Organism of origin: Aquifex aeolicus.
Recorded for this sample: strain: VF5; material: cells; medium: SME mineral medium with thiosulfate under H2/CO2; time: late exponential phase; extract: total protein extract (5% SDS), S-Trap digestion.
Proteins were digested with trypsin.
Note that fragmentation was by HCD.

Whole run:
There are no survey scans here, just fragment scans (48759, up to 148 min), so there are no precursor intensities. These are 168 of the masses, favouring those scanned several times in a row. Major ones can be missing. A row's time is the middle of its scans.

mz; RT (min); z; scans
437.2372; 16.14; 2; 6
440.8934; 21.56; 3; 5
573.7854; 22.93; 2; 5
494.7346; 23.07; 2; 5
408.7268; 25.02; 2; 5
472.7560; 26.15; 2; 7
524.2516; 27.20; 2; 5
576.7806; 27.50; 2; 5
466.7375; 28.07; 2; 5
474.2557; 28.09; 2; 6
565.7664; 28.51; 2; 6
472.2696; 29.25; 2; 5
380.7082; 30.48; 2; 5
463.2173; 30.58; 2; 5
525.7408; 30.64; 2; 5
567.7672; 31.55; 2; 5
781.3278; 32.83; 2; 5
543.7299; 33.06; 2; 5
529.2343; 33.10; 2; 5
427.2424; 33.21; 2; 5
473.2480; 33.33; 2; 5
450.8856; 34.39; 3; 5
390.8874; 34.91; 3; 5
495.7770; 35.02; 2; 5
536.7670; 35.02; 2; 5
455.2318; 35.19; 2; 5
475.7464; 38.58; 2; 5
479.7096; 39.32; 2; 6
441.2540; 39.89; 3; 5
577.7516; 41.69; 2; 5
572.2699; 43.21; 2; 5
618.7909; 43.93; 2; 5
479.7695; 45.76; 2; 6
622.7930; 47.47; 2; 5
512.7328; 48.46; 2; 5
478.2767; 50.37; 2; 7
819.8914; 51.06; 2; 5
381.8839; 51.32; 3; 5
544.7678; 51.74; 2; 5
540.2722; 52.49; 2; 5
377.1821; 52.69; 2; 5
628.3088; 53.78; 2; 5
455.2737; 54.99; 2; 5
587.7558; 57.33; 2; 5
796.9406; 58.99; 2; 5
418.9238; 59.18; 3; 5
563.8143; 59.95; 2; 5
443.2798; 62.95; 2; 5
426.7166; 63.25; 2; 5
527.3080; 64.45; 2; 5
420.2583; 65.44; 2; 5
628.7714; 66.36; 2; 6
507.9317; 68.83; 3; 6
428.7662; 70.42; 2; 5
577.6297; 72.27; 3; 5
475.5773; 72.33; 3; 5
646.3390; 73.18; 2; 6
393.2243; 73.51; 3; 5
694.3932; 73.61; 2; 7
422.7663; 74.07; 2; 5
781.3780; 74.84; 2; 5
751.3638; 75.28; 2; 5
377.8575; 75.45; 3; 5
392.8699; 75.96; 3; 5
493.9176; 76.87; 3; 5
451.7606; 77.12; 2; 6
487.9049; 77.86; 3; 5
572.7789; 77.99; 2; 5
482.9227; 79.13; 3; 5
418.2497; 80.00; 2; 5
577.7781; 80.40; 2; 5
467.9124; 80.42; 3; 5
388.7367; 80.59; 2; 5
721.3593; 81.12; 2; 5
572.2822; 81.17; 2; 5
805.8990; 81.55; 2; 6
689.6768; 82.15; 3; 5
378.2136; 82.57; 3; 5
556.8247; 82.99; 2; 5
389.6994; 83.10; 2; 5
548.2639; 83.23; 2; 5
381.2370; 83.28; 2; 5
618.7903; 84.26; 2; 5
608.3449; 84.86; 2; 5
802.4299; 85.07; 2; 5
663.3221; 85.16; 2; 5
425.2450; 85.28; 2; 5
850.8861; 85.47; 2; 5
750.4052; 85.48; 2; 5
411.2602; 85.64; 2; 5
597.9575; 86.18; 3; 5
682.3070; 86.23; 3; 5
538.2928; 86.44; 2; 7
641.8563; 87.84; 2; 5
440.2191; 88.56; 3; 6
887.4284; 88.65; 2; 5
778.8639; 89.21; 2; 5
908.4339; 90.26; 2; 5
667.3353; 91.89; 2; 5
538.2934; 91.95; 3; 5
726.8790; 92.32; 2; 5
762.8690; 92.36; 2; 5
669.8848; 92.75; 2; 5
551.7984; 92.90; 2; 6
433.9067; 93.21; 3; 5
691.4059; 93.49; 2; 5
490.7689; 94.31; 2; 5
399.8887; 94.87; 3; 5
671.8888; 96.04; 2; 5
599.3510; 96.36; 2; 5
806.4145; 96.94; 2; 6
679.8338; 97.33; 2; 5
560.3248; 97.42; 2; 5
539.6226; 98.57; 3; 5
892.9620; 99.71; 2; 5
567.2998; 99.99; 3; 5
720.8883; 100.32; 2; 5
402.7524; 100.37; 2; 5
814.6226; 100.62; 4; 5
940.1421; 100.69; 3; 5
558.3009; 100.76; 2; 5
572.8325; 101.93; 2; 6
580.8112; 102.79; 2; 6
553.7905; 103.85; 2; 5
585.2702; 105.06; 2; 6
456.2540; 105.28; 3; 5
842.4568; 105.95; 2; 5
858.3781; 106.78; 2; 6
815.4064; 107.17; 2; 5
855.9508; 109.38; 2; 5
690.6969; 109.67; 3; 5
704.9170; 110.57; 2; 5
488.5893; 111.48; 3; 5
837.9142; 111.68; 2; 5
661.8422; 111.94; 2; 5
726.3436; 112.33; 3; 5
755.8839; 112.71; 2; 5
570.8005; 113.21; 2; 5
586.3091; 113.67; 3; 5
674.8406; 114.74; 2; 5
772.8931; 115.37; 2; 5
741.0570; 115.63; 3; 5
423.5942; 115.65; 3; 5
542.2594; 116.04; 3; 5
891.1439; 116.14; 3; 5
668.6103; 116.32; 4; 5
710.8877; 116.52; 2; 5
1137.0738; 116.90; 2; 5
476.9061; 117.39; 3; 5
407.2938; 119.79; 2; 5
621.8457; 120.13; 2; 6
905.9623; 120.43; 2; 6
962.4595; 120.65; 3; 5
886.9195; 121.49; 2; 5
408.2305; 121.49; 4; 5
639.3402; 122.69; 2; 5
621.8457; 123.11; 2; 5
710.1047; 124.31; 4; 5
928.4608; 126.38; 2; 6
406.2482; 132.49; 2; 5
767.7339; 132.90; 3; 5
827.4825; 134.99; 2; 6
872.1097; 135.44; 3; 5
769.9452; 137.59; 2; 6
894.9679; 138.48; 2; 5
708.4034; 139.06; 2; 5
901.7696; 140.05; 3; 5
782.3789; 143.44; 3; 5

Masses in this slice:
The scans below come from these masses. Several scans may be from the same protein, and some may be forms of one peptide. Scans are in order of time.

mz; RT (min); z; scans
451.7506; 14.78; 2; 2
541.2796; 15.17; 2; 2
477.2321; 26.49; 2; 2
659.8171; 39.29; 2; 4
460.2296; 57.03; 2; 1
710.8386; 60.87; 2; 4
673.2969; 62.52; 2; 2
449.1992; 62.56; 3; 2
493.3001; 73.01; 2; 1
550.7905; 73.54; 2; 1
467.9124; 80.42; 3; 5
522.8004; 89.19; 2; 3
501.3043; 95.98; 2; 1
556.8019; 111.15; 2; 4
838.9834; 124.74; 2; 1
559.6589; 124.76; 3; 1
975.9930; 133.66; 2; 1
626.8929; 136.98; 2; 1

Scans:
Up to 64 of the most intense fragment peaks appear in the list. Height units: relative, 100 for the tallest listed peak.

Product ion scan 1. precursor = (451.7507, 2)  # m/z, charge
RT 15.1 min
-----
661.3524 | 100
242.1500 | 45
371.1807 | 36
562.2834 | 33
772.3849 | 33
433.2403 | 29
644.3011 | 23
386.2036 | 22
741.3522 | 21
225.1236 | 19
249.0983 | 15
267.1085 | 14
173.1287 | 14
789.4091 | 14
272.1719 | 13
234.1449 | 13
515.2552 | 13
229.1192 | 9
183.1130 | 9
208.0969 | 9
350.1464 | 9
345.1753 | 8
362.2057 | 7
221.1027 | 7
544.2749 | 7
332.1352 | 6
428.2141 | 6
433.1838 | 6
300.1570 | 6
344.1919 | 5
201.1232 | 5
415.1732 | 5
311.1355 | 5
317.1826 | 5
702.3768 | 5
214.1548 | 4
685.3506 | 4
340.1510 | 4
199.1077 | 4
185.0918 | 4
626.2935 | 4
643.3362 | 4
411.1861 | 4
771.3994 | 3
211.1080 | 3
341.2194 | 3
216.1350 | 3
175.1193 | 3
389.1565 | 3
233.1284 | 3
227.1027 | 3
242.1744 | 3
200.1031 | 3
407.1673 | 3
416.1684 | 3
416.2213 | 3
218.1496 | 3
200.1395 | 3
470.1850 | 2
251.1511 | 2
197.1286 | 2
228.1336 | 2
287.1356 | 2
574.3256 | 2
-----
Best match: LQVEAQSK
Certainty: 0.99
Peaks accounted for: 200.1031: int. AQ, 200.1395: int. QV-28, 201.1232: int. VE-28, 211.1080: int. VE-18, 214.1548: a2, 216.1350: y2-18, 225.1236: b2-17, 228.1336: int. QV, 229.1192: int. VE, 234.1449: y2, 242.1500: b2, 287.1356: int. AQS, 300.1570: int. VEA, 341.2194: b3, 344.1919: y3-18, 345.1753: y3-17, 362.2057: y3, 386.2036: y7-18^2, 428.2141: int. QVEA, 433.2403: y4, 544.2749: y5-18, 562.2834: y5, 643.3362: y6-18, 661.3524: y6, 771.3994: y7-18, 772.3849: y7-17, 789.4091: y7

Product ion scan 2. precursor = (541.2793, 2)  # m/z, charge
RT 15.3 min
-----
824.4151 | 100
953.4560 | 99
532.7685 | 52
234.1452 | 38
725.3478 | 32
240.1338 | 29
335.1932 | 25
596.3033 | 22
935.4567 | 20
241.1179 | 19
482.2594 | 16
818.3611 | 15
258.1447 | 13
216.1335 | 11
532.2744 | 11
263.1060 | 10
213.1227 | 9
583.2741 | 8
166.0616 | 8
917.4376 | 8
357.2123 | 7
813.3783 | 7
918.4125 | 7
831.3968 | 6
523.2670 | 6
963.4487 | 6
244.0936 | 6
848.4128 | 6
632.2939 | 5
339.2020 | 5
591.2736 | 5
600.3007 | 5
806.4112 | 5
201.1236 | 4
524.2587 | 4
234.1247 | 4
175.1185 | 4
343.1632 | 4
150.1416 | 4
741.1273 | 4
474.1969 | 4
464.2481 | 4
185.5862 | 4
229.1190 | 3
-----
Best match: KEVENFTSK
Certainty: 0.99
Peaks accounted for: 201.1236: int. EV-28, 216.1335: y2-18, 229.1190: int. EV, 234.1452: y2, 240.1338: b2-18, 241.1179: b2-17, 244.0936: int. EN, 258.1447: b2, 335.1932: y3, 339.2020: b3-18, 343.1632: int. VEN, 357.2123: b3, 464.2481: y4-18, 482.2594: y4, 532.2744: p-18^2, 532.7685: p-17^2, 583.2741: b5-17, 596.3033: y5, 600.3007: b5, 725.3478: y6, 806.4112: y7-18, 824.4151: y7, 831.3968: b7-17, 848.4128: b7, 917.4376: b8-18, 918.4125: b8-17, 935.4567: b8, 953.4560: y8

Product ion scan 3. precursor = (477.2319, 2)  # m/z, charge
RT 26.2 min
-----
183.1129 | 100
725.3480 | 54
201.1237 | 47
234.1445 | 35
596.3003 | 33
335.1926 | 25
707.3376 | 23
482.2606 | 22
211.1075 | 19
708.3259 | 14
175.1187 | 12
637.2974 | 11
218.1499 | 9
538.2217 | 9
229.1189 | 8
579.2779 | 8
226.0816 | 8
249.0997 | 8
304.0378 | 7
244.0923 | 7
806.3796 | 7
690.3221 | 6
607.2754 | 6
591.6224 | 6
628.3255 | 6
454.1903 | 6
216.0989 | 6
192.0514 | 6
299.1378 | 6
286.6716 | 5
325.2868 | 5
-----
Compared with scan 2, the neutral mass is about 128.09 Da lighter. The peaks in common include scan 2's y2, y3, y4, y5 and y6. Shifted by that mass: scan 2's b3 to 229.1189 (b2 here).
Best match: EVENFTSK
Certainty: 0.99
Peaks accounted for: 201.1237: a2, 211.1075: b2-18, 216.0989: int. EN-28, 226.0816: int. EN-18, 229.1189: b2, 234.1445: y2, 244.0923: int. EN, 335.1926: y3, 454.1903: b4-18, 482.2606: y4, 579.2779: y5-17, 596.3003: y5, 707.3376: y6-18, 708.3259: y6-17, 725.3480: y6

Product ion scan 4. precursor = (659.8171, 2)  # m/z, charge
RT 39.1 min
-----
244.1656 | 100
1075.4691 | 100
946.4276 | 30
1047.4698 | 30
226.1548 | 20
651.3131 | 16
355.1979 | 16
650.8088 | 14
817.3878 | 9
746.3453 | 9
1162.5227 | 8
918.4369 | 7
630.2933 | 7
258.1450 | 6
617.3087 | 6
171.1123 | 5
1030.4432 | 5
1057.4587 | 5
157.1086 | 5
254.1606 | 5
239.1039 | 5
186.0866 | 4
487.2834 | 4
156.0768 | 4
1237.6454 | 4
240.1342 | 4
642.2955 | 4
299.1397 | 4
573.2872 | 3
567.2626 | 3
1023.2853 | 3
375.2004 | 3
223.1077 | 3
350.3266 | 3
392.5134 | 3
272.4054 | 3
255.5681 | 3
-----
Best match: RPSFEEAEEPK
Certainty: 0.99
Peaks accounted for: 226.1548: y2-18, 244.1656: y2, 254.1606: b2, 355.1979: y3-18, 573.2872: y5, 617.3087: b5, 650.8088: p-18^2, 651.3131: p-18^2 isotope, 746.3453: b6, 817.3878: b7, 918.4369: a8, 946.4276: b8, 1047.4698: y9-18, 1057.4587: b9-18, 1075.4691: b9, 1162.5227: y10

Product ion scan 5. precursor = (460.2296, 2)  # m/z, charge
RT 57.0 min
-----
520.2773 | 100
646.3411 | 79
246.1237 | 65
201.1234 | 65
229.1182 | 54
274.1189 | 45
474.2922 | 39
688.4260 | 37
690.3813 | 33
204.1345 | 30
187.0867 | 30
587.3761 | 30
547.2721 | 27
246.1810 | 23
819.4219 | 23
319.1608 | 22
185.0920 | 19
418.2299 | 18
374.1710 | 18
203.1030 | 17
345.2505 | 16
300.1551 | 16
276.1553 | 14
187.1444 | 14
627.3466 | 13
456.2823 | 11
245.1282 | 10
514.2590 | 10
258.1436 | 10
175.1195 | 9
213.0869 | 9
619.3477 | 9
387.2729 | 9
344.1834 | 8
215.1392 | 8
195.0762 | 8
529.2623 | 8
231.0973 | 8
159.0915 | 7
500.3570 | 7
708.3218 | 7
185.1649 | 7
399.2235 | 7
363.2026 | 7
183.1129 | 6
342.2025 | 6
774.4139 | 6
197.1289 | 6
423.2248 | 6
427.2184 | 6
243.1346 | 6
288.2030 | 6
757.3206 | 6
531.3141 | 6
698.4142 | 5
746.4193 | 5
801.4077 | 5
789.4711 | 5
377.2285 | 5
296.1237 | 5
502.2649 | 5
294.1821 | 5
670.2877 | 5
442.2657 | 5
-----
Best match: SWVEVDGK
Certainty: 0.99
Peaks accounted for: 159.0915: W immonium, 204.1345: y2, 246.1237: a2, 274.1189: b2, 319.1608: y3, 418.2299: y4, 529.2623: y5-18, 547.2721: y5, 646.3411: y6
Another precursor seems to contribute: ELGVPFEK (2+, m/z 459.75): 243.1346: b2, 276.1553: y2, 300.1551: b3, 399.2235: b4, 423.2248: y3, 520.2773: y4, 619.3477: y5

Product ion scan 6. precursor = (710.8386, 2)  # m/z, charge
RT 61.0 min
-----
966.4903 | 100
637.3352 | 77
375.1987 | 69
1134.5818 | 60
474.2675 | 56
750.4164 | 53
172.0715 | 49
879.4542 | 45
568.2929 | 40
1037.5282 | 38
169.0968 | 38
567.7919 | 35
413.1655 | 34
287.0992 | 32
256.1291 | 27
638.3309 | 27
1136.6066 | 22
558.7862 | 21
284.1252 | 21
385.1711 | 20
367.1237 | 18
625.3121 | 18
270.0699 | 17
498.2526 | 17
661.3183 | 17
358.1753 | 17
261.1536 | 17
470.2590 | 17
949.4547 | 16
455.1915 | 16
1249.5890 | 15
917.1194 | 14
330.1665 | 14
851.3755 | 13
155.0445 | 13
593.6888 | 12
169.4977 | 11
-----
Best match: GNDPASEIYVNNK
Certainty: 0.99
Peaks accounted for: 155.0445: b2-17, 169.0968: int. PA, 172.0715: b2, 256.1291: int. PAS, 261.1536: y2, 270.0699: b3-17, 284.1252: int. DPA, 287.0992: b3, 330.1665: int. SEI, 358.1753: y3-17, 367.1237: b4-17, 375.1987: y3, 385.1711: int. PASE, 455.1915: b5, 474.2675: y4, 498.2526: int. PASEI, 558.7862: y10-18^2, 567.7919: y10^2, 568.2929: y10^2 isotope, 625.3121: y11^2, 637.3352: y5, 661.3183: int. PASEIY, 750.4164: y6, 879.4542: y7, 949.4547: y8-17, 966.4903: y8, 1037.5282: y9, 1134.5818: y10, 1249.5890: y11

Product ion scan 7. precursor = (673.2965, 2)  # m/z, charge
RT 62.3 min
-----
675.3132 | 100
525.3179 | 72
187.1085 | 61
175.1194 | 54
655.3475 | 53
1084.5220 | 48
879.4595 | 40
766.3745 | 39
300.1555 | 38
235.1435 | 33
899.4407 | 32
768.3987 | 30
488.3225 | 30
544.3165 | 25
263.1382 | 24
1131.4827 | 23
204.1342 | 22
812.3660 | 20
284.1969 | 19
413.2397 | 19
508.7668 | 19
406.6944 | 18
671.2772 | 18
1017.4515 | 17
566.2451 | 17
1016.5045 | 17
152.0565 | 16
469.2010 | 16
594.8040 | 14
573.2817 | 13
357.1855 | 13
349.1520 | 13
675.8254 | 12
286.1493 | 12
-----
Best match: DVDGFHPENMGK
Certainty: 0.90
Peaks accounted for: 187.1085: a2, 204.1342: y2, 406.6944: y7^2, 566.2451: y10^2, 671.2772: b6, 675.3132: y6, 812.3660: y7, 1131.4827: y10

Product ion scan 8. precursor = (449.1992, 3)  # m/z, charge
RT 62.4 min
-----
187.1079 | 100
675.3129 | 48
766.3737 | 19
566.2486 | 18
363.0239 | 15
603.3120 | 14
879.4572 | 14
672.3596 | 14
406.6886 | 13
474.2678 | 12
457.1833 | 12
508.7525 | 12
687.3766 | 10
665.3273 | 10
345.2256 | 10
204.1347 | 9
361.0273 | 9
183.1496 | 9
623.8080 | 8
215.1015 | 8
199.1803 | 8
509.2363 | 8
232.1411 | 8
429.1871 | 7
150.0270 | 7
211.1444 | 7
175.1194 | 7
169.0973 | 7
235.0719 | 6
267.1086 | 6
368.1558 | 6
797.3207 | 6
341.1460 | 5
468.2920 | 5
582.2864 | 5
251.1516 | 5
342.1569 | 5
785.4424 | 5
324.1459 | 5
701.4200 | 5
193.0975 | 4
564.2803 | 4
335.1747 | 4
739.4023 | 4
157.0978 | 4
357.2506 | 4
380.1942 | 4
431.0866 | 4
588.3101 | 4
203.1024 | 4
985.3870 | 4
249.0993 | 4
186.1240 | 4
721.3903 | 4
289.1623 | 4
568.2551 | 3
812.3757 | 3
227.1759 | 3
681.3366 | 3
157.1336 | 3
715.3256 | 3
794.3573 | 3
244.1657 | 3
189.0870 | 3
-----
The same neutral mass as scan 7, at another charge and at about the same time. The peaks in common include scan 7's y2, y6, y7, y7^2 and y10^2.
Best match: DVDGFHPENMGK
Certainty: 0.90
Peaks accounted for: 186.1240: y2-18, 187.1079: a2, 204.1347: y2, 215.1015: b2, 335.1747: y3, 341.1460: int. PEN, 342.1569: int. GFH, 406.6886: y7^2, 457.1833: int. DGFH, 566.2486: y10^2, 675.3129: y6, 794.3573: y7-18, 812.3757: y7

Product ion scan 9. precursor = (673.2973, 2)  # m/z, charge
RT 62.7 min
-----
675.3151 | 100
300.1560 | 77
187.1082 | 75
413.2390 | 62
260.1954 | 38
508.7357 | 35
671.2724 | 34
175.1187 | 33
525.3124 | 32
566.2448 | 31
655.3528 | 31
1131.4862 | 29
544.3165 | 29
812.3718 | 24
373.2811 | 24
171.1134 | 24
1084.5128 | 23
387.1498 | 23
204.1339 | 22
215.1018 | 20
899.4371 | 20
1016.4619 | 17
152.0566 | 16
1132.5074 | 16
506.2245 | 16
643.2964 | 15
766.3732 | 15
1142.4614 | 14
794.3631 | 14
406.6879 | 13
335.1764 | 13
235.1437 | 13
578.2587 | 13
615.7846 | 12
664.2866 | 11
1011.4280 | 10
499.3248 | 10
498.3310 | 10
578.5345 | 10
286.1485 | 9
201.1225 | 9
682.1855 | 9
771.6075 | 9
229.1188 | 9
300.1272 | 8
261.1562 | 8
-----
The same precursor as scan 7 and at about the same time. Recurring here: that scan's b6, y2, y6, y7, y7^2, y10 and y10^2.
Best match: DVDGFHPENMGK
Certainty: 0.99
Peaks accounted for: 187.1082: a2, 204.1339: y2, 215.1018: b2, 335.1764: y3, 387.1498: b4, 406.6879: y7^2, 508.7357: y9^2, 566.2448: y10^2, 578.2587: y5, 615.7846: y11^2, 664.2866: p-18^2, 671.2724: b6, 675.3151: y6, 794.3631: y7-18, 812.3718: y7, 1011.4280: b9, 1016.4619: y9, 1131.4862: y10, 1142.4614: b10

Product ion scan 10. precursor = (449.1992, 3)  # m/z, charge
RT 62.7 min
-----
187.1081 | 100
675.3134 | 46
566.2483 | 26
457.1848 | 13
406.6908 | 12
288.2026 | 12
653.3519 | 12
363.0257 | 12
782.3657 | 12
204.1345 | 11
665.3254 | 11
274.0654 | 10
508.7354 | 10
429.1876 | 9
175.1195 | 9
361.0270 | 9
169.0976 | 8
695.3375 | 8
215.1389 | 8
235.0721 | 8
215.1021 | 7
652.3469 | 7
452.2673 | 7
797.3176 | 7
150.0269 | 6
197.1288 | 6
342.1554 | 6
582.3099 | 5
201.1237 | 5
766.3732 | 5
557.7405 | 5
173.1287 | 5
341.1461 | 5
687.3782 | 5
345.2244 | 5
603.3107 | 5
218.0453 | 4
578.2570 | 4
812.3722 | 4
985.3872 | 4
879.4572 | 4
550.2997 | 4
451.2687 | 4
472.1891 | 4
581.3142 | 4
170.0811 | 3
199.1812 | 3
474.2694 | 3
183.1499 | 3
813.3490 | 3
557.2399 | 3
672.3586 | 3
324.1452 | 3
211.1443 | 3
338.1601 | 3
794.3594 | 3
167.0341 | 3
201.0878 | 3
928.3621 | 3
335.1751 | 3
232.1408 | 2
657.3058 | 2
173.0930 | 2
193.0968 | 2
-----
Same precursor as scan 8 and at about the same time. Shared peaks include that scan's b2, y2, y3, y6, y7, y7^2 and y10^2.
Best match: DVDGFHPENMGK
Certainty: 0.99
Peaks accounted for: 187.1081: a2, 204.1345: y2, 215.1021: b2, 335.1751: y3, 338.1601: y6^2, 341.1461: int. PEN, 342.1554: int. GFH, 406.6908: y7^2, 457.1848: int. DGFH, 472.1891: int. PENM, 508.7354: y9^2, 557.2399: y10-18^2, 557.7405: y10-17^2, 566.2483: y10^2, 578.2570: y5, 657.3058: y6-18, 675.3134: y6, 794.3594: y7-18, 812.3722: y7

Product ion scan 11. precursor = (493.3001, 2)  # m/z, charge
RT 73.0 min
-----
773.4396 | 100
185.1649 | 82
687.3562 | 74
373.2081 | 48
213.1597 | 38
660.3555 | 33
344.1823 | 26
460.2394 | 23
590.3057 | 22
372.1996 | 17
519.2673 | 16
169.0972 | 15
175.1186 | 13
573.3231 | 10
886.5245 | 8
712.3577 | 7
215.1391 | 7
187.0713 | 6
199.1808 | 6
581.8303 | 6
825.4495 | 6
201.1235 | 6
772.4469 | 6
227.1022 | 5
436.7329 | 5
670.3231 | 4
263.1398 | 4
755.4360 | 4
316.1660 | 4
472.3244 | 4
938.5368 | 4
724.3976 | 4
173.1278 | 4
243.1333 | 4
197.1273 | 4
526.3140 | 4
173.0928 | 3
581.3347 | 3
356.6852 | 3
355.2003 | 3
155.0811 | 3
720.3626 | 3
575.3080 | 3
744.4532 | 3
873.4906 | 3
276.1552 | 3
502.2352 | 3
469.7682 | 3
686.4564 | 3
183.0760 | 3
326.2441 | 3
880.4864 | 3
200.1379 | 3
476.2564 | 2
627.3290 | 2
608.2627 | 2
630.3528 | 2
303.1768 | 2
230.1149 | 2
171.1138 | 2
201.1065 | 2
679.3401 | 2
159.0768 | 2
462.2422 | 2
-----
Best match: VILSISPEK
Certainty: 0.99
Peaks accounted for: 173.1278: int. LS-28, 185.1649: a2, 201.1235: int. LS, 213.1597: b2, 227.1022: int. PE, 276.1552: y2, 326.2441: b3, 355.2003: y3-18, 373.2081: y3, 460.2394: y4, 573.3231: y5, 660.3555: y6, 755.4360: y7-18, 773.4396: y7, 886.5245: y8

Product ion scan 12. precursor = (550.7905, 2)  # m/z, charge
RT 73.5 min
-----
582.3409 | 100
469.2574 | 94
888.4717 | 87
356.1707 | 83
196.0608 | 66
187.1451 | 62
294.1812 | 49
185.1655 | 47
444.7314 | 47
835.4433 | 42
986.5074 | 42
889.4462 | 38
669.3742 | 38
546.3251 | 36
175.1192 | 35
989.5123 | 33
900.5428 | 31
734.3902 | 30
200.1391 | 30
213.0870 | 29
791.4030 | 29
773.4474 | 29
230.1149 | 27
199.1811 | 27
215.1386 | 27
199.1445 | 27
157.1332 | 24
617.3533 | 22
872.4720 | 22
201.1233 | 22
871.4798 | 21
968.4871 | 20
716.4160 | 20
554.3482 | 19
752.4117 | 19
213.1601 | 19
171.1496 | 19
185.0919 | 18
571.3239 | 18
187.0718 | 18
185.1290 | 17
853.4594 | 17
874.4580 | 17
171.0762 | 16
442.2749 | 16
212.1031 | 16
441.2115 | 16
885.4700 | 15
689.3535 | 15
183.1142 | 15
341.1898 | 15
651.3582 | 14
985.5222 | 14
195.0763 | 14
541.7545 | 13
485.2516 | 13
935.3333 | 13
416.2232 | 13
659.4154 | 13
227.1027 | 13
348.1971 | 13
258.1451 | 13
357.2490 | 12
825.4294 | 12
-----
Best match: FAHLISTTNP
Certainty: 0.99
Peaks accounted for: 212.1031: y2-18, 213.0870: y2-17, 230.1149: y2, 356.1707: b3, 469.2574: b4, 554.3482: a5, 582.3409: b5, 651.3582: b6-18, 669.3742: b6, 752.4117: b7-18, 853.4594: b8-18, 871.4798: b8, 968.4871: b9-17, 985.5222: b9

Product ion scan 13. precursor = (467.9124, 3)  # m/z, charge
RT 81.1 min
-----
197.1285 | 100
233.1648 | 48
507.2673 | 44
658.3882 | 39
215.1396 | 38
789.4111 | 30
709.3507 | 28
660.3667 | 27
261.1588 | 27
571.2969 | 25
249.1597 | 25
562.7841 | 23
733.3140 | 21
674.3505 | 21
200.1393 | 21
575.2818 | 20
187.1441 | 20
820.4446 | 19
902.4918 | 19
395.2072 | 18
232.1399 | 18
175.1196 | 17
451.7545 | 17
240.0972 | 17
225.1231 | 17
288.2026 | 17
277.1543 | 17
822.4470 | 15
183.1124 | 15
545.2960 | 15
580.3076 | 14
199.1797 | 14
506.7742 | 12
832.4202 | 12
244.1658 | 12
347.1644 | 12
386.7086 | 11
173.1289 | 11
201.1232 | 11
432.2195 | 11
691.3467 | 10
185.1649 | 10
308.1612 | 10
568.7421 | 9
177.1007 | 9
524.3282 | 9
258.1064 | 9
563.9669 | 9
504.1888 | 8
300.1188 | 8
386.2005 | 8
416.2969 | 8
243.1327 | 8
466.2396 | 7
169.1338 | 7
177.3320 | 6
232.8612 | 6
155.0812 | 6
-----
Best match: EIEQLEDELRK
Certainty: 0.99
Peaks accounted for: 200.1393: y3-17^2, 215.1396: a2, 225.1231: b2-18, 243.1327: b2, 386.2005: y6-18^2, 395.2072: y6^2, 416.2969: y3, 451.7545: y7^2, 506.7742: y8-18^2, 507.2673: y8-17^2, 571.2969: y9-18^2, 580.3076: y9^2, 660.3667: y5, 789.4111: y6, 902.4918: y7

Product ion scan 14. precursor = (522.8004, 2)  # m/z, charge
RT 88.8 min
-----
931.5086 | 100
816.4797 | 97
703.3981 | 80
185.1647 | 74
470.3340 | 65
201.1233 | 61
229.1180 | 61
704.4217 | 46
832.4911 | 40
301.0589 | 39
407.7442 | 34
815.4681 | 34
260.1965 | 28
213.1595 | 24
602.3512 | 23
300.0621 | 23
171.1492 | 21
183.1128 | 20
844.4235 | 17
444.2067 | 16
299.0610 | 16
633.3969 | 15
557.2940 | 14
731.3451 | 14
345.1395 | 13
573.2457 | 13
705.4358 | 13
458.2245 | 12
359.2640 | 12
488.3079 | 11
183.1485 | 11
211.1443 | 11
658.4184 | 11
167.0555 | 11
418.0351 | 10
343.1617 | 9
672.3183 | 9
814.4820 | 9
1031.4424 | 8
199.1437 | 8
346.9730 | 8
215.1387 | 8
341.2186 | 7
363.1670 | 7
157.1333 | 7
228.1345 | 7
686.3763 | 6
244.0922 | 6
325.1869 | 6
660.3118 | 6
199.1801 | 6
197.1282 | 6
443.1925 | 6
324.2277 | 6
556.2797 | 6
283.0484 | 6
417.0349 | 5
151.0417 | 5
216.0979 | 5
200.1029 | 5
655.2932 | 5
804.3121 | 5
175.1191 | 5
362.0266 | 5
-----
Best match: IDITNEVLK
Certainty: 0.99
Peaks accounted for: 201.1233: a2, 229.1180: b2, 260.1965: y2, 343.1617: int. NEV, 345.1395: int. TNE, 359.2640: y3, 444.2067: int. DITN, 458.2245: int. ITNE, 488.3079: y4, 557.2940: b5, 602.3512: y5, 686.3763: y6-17, 703.3981: y6, 816.4797: y7, 931.5086: y8
Another precursor seems to contribute: LVQAYPLLK (2+, m/z 522.83): 213.1595: b2, 341.2186: b3, 470.3340: y4, 633.3969: y5, 832.4911: y7

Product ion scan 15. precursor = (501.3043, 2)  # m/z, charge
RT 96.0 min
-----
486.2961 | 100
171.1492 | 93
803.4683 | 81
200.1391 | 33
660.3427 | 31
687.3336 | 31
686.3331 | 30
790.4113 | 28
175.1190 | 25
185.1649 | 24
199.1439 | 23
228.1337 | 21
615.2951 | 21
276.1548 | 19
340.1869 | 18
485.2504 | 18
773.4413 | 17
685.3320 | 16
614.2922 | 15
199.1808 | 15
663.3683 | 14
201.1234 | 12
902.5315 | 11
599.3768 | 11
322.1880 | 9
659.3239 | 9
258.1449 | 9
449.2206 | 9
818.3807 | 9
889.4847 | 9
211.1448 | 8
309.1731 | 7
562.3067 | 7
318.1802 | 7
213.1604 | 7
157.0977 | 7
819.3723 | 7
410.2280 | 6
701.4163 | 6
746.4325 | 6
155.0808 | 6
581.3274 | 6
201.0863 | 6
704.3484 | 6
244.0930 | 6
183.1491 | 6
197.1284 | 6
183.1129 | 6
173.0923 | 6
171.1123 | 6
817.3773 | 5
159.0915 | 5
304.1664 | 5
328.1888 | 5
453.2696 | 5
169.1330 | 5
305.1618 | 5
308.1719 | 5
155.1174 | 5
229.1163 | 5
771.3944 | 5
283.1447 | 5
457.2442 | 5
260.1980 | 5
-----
Best match: VVGFIPIEK
Certainty: 0.99
Peaks accounted for: 171.1492: a2, 199.1439: b2, 258.1449: y2-18, 276.1548: y2, 304.1664: int. VGF, 318.1802: int. GFI, 340.1869: int. PIE, 453.2696: int. IPIE, 486.2961: y4, 599.3768: y5, 746.4325: y6, 803.4683: y7, 902.5315: y8

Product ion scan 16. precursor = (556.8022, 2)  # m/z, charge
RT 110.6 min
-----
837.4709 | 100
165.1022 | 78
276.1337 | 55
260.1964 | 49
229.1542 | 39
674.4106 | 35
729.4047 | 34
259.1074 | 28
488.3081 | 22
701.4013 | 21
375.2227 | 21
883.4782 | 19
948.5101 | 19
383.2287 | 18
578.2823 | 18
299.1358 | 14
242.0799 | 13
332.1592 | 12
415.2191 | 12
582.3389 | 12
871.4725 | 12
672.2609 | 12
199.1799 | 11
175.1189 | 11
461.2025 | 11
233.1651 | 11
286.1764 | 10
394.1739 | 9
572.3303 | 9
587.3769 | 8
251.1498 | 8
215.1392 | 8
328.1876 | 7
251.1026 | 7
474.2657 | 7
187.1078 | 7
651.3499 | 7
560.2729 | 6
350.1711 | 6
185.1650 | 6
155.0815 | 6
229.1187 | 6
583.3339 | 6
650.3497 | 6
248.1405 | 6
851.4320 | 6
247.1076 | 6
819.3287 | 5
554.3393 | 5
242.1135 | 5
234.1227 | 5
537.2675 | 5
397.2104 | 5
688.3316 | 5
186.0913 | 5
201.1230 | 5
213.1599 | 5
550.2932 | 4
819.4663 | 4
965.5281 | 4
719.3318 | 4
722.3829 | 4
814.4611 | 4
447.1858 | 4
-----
Best match: FQYSVLDIK
Certainty: 0.99
Peaks accounted for: 248.1405: a2, 259.1074: b2-17, 260.1964: y2, 276.1337: b2, 328.1876: int. VLD, 332.1592: int. YSV-18, 350.1711: int. YSV, 375.2227: y3, 415.2191: int. SVLD, 474.2657: y8-18^2, 488.3081: y4, 587.3769: y5, 674.4106: y6, 819.4663: y7-18, 837.4709: y7, 948.5101: y8-17, 965.5281: y8

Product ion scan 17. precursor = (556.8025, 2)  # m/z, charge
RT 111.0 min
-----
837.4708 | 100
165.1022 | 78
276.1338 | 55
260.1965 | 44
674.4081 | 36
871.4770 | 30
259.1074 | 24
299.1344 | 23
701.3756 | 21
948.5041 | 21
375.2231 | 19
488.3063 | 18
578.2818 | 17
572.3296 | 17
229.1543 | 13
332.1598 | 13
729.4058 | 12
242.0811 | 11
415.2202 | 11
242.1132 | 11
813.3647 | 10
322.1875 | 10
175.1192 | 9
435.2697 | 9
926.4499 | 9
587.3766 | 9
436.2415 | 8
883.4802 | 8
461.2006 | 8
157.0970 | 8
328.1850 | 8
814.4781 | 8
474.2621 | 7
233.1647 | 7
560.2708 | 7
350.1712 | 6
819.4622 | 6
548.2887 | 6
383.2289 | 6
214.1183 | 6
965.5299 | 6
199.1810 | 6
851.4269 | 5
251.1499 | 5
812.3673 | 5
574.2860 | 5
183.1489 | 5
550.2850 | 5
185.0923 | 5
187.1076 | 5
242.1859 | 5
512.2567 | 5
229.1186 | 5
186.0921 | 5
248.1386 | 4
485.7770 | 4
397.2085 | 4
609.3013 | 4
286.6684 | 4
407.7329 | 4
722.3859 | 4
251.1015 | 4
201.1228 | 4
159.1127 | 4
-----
Same precursor as scan 16 and at about the same time. Shared peaks include that scan's b2, y2, y3, y4, y5, y6, y7 and y8.
Best match: FQYSVLDIK
Certainty: 0.99
Peaks accounted for: 159.1127: int. SV-28, 187.1076: int. SV, 201.1228: int. LD-28, 229.1186: int. LD, 242.1859: y2-18, 248.1386: a2, 251.1015: int. YS, 259.1074: b2-17, 260.1965: y2, 276.1338: b2, 328.1850: int. VLD, 332.1598: int. YSV-18, 350.1712: int. YSV, 375.2231: y3, 415.2202: int. SVLD, 474.2621: y8-18^2, 488.3063: y4, 548.2887: p-17^2, 587.3766: y5, 674.4081: y6, 819.4622: y7-18, 837.4708: y7, 948.5041: y8-17, 965.5299: y8

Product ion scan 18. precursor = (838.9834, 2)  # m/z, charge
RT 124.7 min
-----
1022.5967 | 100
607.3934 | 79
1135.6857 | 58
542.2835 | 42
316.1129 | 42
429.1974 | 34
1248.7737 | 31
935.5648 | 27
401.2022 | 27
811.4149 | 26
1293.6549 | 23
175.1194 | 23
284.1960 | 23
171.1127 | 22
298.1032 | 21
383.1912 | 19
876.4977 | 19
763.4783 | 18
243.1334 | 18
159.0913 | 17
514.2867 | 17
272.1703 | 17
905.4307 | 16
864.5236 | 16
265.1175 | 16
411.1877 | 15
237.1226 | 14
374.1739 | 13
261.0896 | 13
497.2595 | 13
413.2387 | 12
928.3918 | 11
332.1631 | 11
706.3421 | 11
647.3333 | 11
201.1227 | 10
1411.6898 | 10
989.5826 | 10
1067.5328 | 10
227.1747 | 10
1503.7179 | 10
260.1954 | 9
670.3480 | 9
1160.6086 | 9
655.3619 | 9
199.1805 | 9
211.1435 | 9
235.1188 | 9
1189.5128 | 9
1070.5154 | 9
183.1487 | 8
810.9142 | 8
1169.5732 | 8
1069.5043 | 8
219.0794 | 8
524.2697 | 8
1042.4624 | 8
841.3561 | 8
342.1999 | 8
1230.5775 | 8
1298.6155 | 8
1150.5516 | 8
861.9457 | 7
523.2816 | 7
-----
Best match: EADILISATGVPHLIK
Certainty: 0.99
Peaks accounted for: 199.1805: int. IL-28, 201.1227: int. IS, 227.1747: int. IL, 235.1188: int. PH, 260.1954: y2, 298.1032: b3-18, 316.1129: b3, 342.1999: int. DIL, 401.2022: a4, 411.1877: b4-18, 413.2387: int. ADIL, 429.1974: b4, 514.2867: a5, 524.2697: b5-18, 542.2835: b5, 607.3934: y5, 655.3619: b6, 763.4783: y7, 864.5236: y8, 935.5648: y9, 1022.5967: y10, 1135.6857: y11, 1248.7737: y12

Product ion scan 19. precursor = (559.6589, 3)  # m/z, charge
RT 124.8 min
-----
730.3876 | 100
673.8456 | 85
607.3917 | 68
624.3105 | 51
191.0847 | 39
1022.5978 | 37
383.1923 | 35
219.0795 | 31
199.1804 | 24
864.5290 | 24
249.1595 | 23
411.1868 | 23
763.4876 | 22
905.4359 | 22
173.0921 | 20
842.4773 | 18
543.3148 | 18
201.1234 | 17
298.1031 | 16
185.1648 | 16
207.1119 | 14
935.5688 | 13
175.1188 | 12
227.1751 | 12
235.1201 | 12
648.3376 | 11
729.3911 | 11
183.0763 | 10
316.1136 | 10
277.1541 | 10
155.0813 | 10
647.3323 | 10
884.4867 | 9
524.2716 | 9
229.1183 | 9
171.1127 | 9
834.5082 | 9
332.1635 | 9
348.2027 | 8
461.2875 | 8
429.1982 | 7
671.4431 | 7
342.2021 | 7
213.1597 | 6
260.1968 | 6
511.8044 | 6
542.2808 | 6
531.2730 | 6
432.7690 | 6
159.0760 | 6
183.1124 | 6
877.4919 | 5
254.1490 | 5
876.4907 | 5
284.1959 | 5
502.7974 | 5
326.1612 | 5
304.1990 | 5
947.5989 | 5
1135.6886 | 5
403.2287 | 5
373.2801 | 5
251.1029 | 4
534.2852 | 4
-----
Same neutral mass as scan 18, in a different charge state and at about the same time. Shared peaks include scan 18's b5, y2, y5, y7, y8, y9, y10 and y11.
Best match: EADILISATGVPHLIK
Certainty: 0.99
Peaks accounted for: 173.0921: a2, 183.0763: b2-18, 254.1490: int. GVP, 260.1968: y2, 298.1031: b3-18, 304.1990: y5^2, 316.1136: b3, 342.2021: int. DIL, 348.2027: int. PHL, 373.2801: y3, 411.1868: b4-18, 429.1982: b4, 432.7690: y8^2, 461.2875: int. PHLI, 502.7974: y10-18^2, 511.8044: y10^2, 524.2716: b5-18, 542.2808: b5, 607.3917: y5, 763.4876: y7, 864.5290: y8, 935.5688: y9, 1022.5978: y10, 1135.6886: y11

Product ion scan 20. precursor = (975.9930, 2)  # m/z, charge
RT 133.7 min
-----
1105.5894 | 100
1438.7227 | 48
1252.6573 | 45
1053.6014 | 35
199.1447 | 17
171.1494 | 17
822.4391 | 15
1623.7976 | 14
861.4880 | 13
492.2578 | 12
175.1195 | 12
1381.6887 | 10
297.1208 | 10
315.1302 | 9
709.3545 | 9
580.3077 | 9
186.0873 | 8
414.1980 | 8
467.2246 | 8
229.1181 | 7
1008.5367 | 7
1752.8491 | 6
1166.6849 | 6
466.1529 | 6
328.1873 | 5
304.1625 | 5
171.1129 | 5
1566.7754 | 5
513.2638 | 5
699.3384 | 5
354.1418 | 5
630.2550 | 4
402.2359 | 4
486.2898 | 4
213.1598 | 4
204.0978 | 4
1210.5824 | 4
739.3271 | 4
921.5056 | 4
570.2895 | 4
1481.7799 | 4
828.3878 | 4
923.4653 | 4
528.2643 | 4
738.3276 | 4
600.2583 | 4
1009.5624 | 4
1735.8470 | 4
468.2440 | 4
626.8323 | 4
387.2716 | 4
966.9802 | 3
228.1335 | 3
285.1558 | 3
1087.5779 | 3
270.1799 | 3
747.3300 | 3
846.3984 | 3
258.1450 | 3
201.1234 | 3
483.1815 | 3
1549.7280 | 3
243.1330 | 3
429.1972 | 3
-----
Best match: VVEGQGEFPSVLELYER
Certainty: 0.99
Peaks accounted for: 171.1494: a2, 175.1195: y1, 186.0873: int. GQ, 199.1447: b2, 201.1234: int. VE-28, 213.1598: int. VL, 229.1181: int. VE, 243.1330: int. LE, 297.1208: int. EGQ-18, 304.1625: y2, 315.1302: int. EGQ, 328.1873: b3, 414.1980: int. VEGQ, 467.2246: y3, 513.2638: b5, 570.2895: b6, 580.3077: y4, 626.8323: y10^2, 699.3384: b7, 709.3545: y5, 822.4391: y6, 828.3878: b8-18, 846.3984: b8, 921.5056: y7, 966.9802: p-18^2, 1008.5367: y8, 1087.5779: y9-18, 1105.5894: y9, 1252.6573: y10, 1381.6887: y11, 1438.7227: y12, 1566.7754: y13, 1623.7976: y14, 1752.8491: y15

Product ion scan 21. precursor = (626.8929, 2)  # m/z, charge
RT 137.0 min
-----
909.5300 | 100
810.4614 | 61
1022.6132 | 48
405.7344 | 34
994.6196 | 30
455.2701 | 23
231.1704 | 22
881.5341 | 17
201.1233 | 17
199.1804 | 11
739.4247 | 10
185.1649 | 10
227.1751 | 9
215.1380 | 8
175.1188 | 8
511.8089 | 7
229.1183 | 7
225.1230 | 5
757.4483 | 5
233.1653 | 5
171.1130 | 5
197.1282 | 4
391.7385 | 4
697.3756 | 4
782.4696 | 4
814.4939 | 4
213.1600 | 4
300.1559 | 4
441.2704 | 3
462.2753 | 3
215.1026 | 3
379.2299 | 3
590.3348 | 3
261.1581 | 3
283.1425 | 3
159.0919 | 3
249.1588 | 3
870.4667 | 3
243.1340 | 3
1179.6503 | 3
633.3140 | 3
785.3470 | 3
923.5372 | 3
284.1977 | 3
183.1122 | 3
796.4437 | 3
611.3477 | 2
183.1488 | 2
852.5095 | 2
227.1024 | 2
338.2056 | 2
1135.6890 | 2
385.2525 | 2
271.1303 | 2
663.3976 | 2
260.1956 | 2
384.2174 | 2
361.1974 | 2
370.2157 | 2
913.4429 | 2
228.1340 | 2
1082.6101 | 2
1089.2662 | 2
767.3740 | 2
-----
Best match: GFRPPALAVILV
Certainty: 0.99
Peaks accounted for: 171.1130: int. AV, 199.1804: int. IL-28, 213.1600: y2-18, 227.1751: int. IL, 231.1704: y2, 284.1977: int. LAV, 361.1974: b3, 370.2157: b7^2, 405.7344: b8^2, 455.2701: b9^2, 511.8089: b10^2, 739.4247: b7, 782.4696: a8, 810.4614: b8, 881.5341: a9, 909.5300: b9, 994.6196: a10, 1022.6132: b10, 1135.6890: b11

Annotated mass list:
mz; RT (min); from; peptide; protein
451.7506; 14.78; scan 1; LQVEAQSK; aq_157
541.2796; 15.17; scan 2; KEVENFTSK; folD
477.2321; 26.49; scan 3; EVENFTSK; folD
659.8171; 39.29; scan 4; RPSFEEAEEPK; dtd
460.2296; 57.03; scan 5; SWVEVDGK; dtd
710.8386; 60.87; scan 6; GNDPASEIYVNNK; folD
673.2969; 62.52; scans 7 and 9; DVDGFHPENMGK; folD
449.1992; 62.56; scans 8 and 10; DVDGFHPENMGK; folD
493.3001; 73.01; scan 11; VILSISPEK; folD
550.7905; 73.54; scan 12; FAHLISTTNP; folD
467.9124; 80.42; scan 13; EIEQLEDELRK; aq_157
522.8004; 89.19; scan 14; IDITNEVLK; aq_157
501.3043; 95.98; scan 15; VVGFIPIEK; pilC1
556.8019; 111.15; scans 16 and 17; FQYSVLDIK; dtd
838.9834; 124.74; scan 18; EADILISATGVPHLIK; folD
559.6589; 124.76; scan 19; EADILISATGVPHLIK; folD
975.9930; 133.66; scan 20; VVEGQGEFPSVLELYER; pilC1
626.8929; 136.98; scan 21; GFRPPALAVILV; folD

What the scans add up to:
- Scans 1, 13 and 14: 3 peptides of Uncharacterized protein aq_157 (aq_157, O66547). These scans cover residues 87-105 and 150-158 of its 162 residues.
- Scans 2, 3, 6, 7, 8, 9, 10, 11, 12, 18, 19 and 21: 8 peptides of Bifunctional protein FolD (folD, O67736). These scans cover residues 20-53, 109-129, 202-217 and 282-291 of its 291 residues.
- Scans 4, 5, 16 and 17: 3 peptides of D-aminoacyl-tRNA deacylase (dtd, O66742). These scans cover residues 11-18, 62-70 and 90-100 of its 148 residues.
- Scans 15 and 20: 2 peptides of Fimbrial assembly protein PilC (pilC1, O66951). These scans cover residues 15-31 and 300-308 of its 408 residues.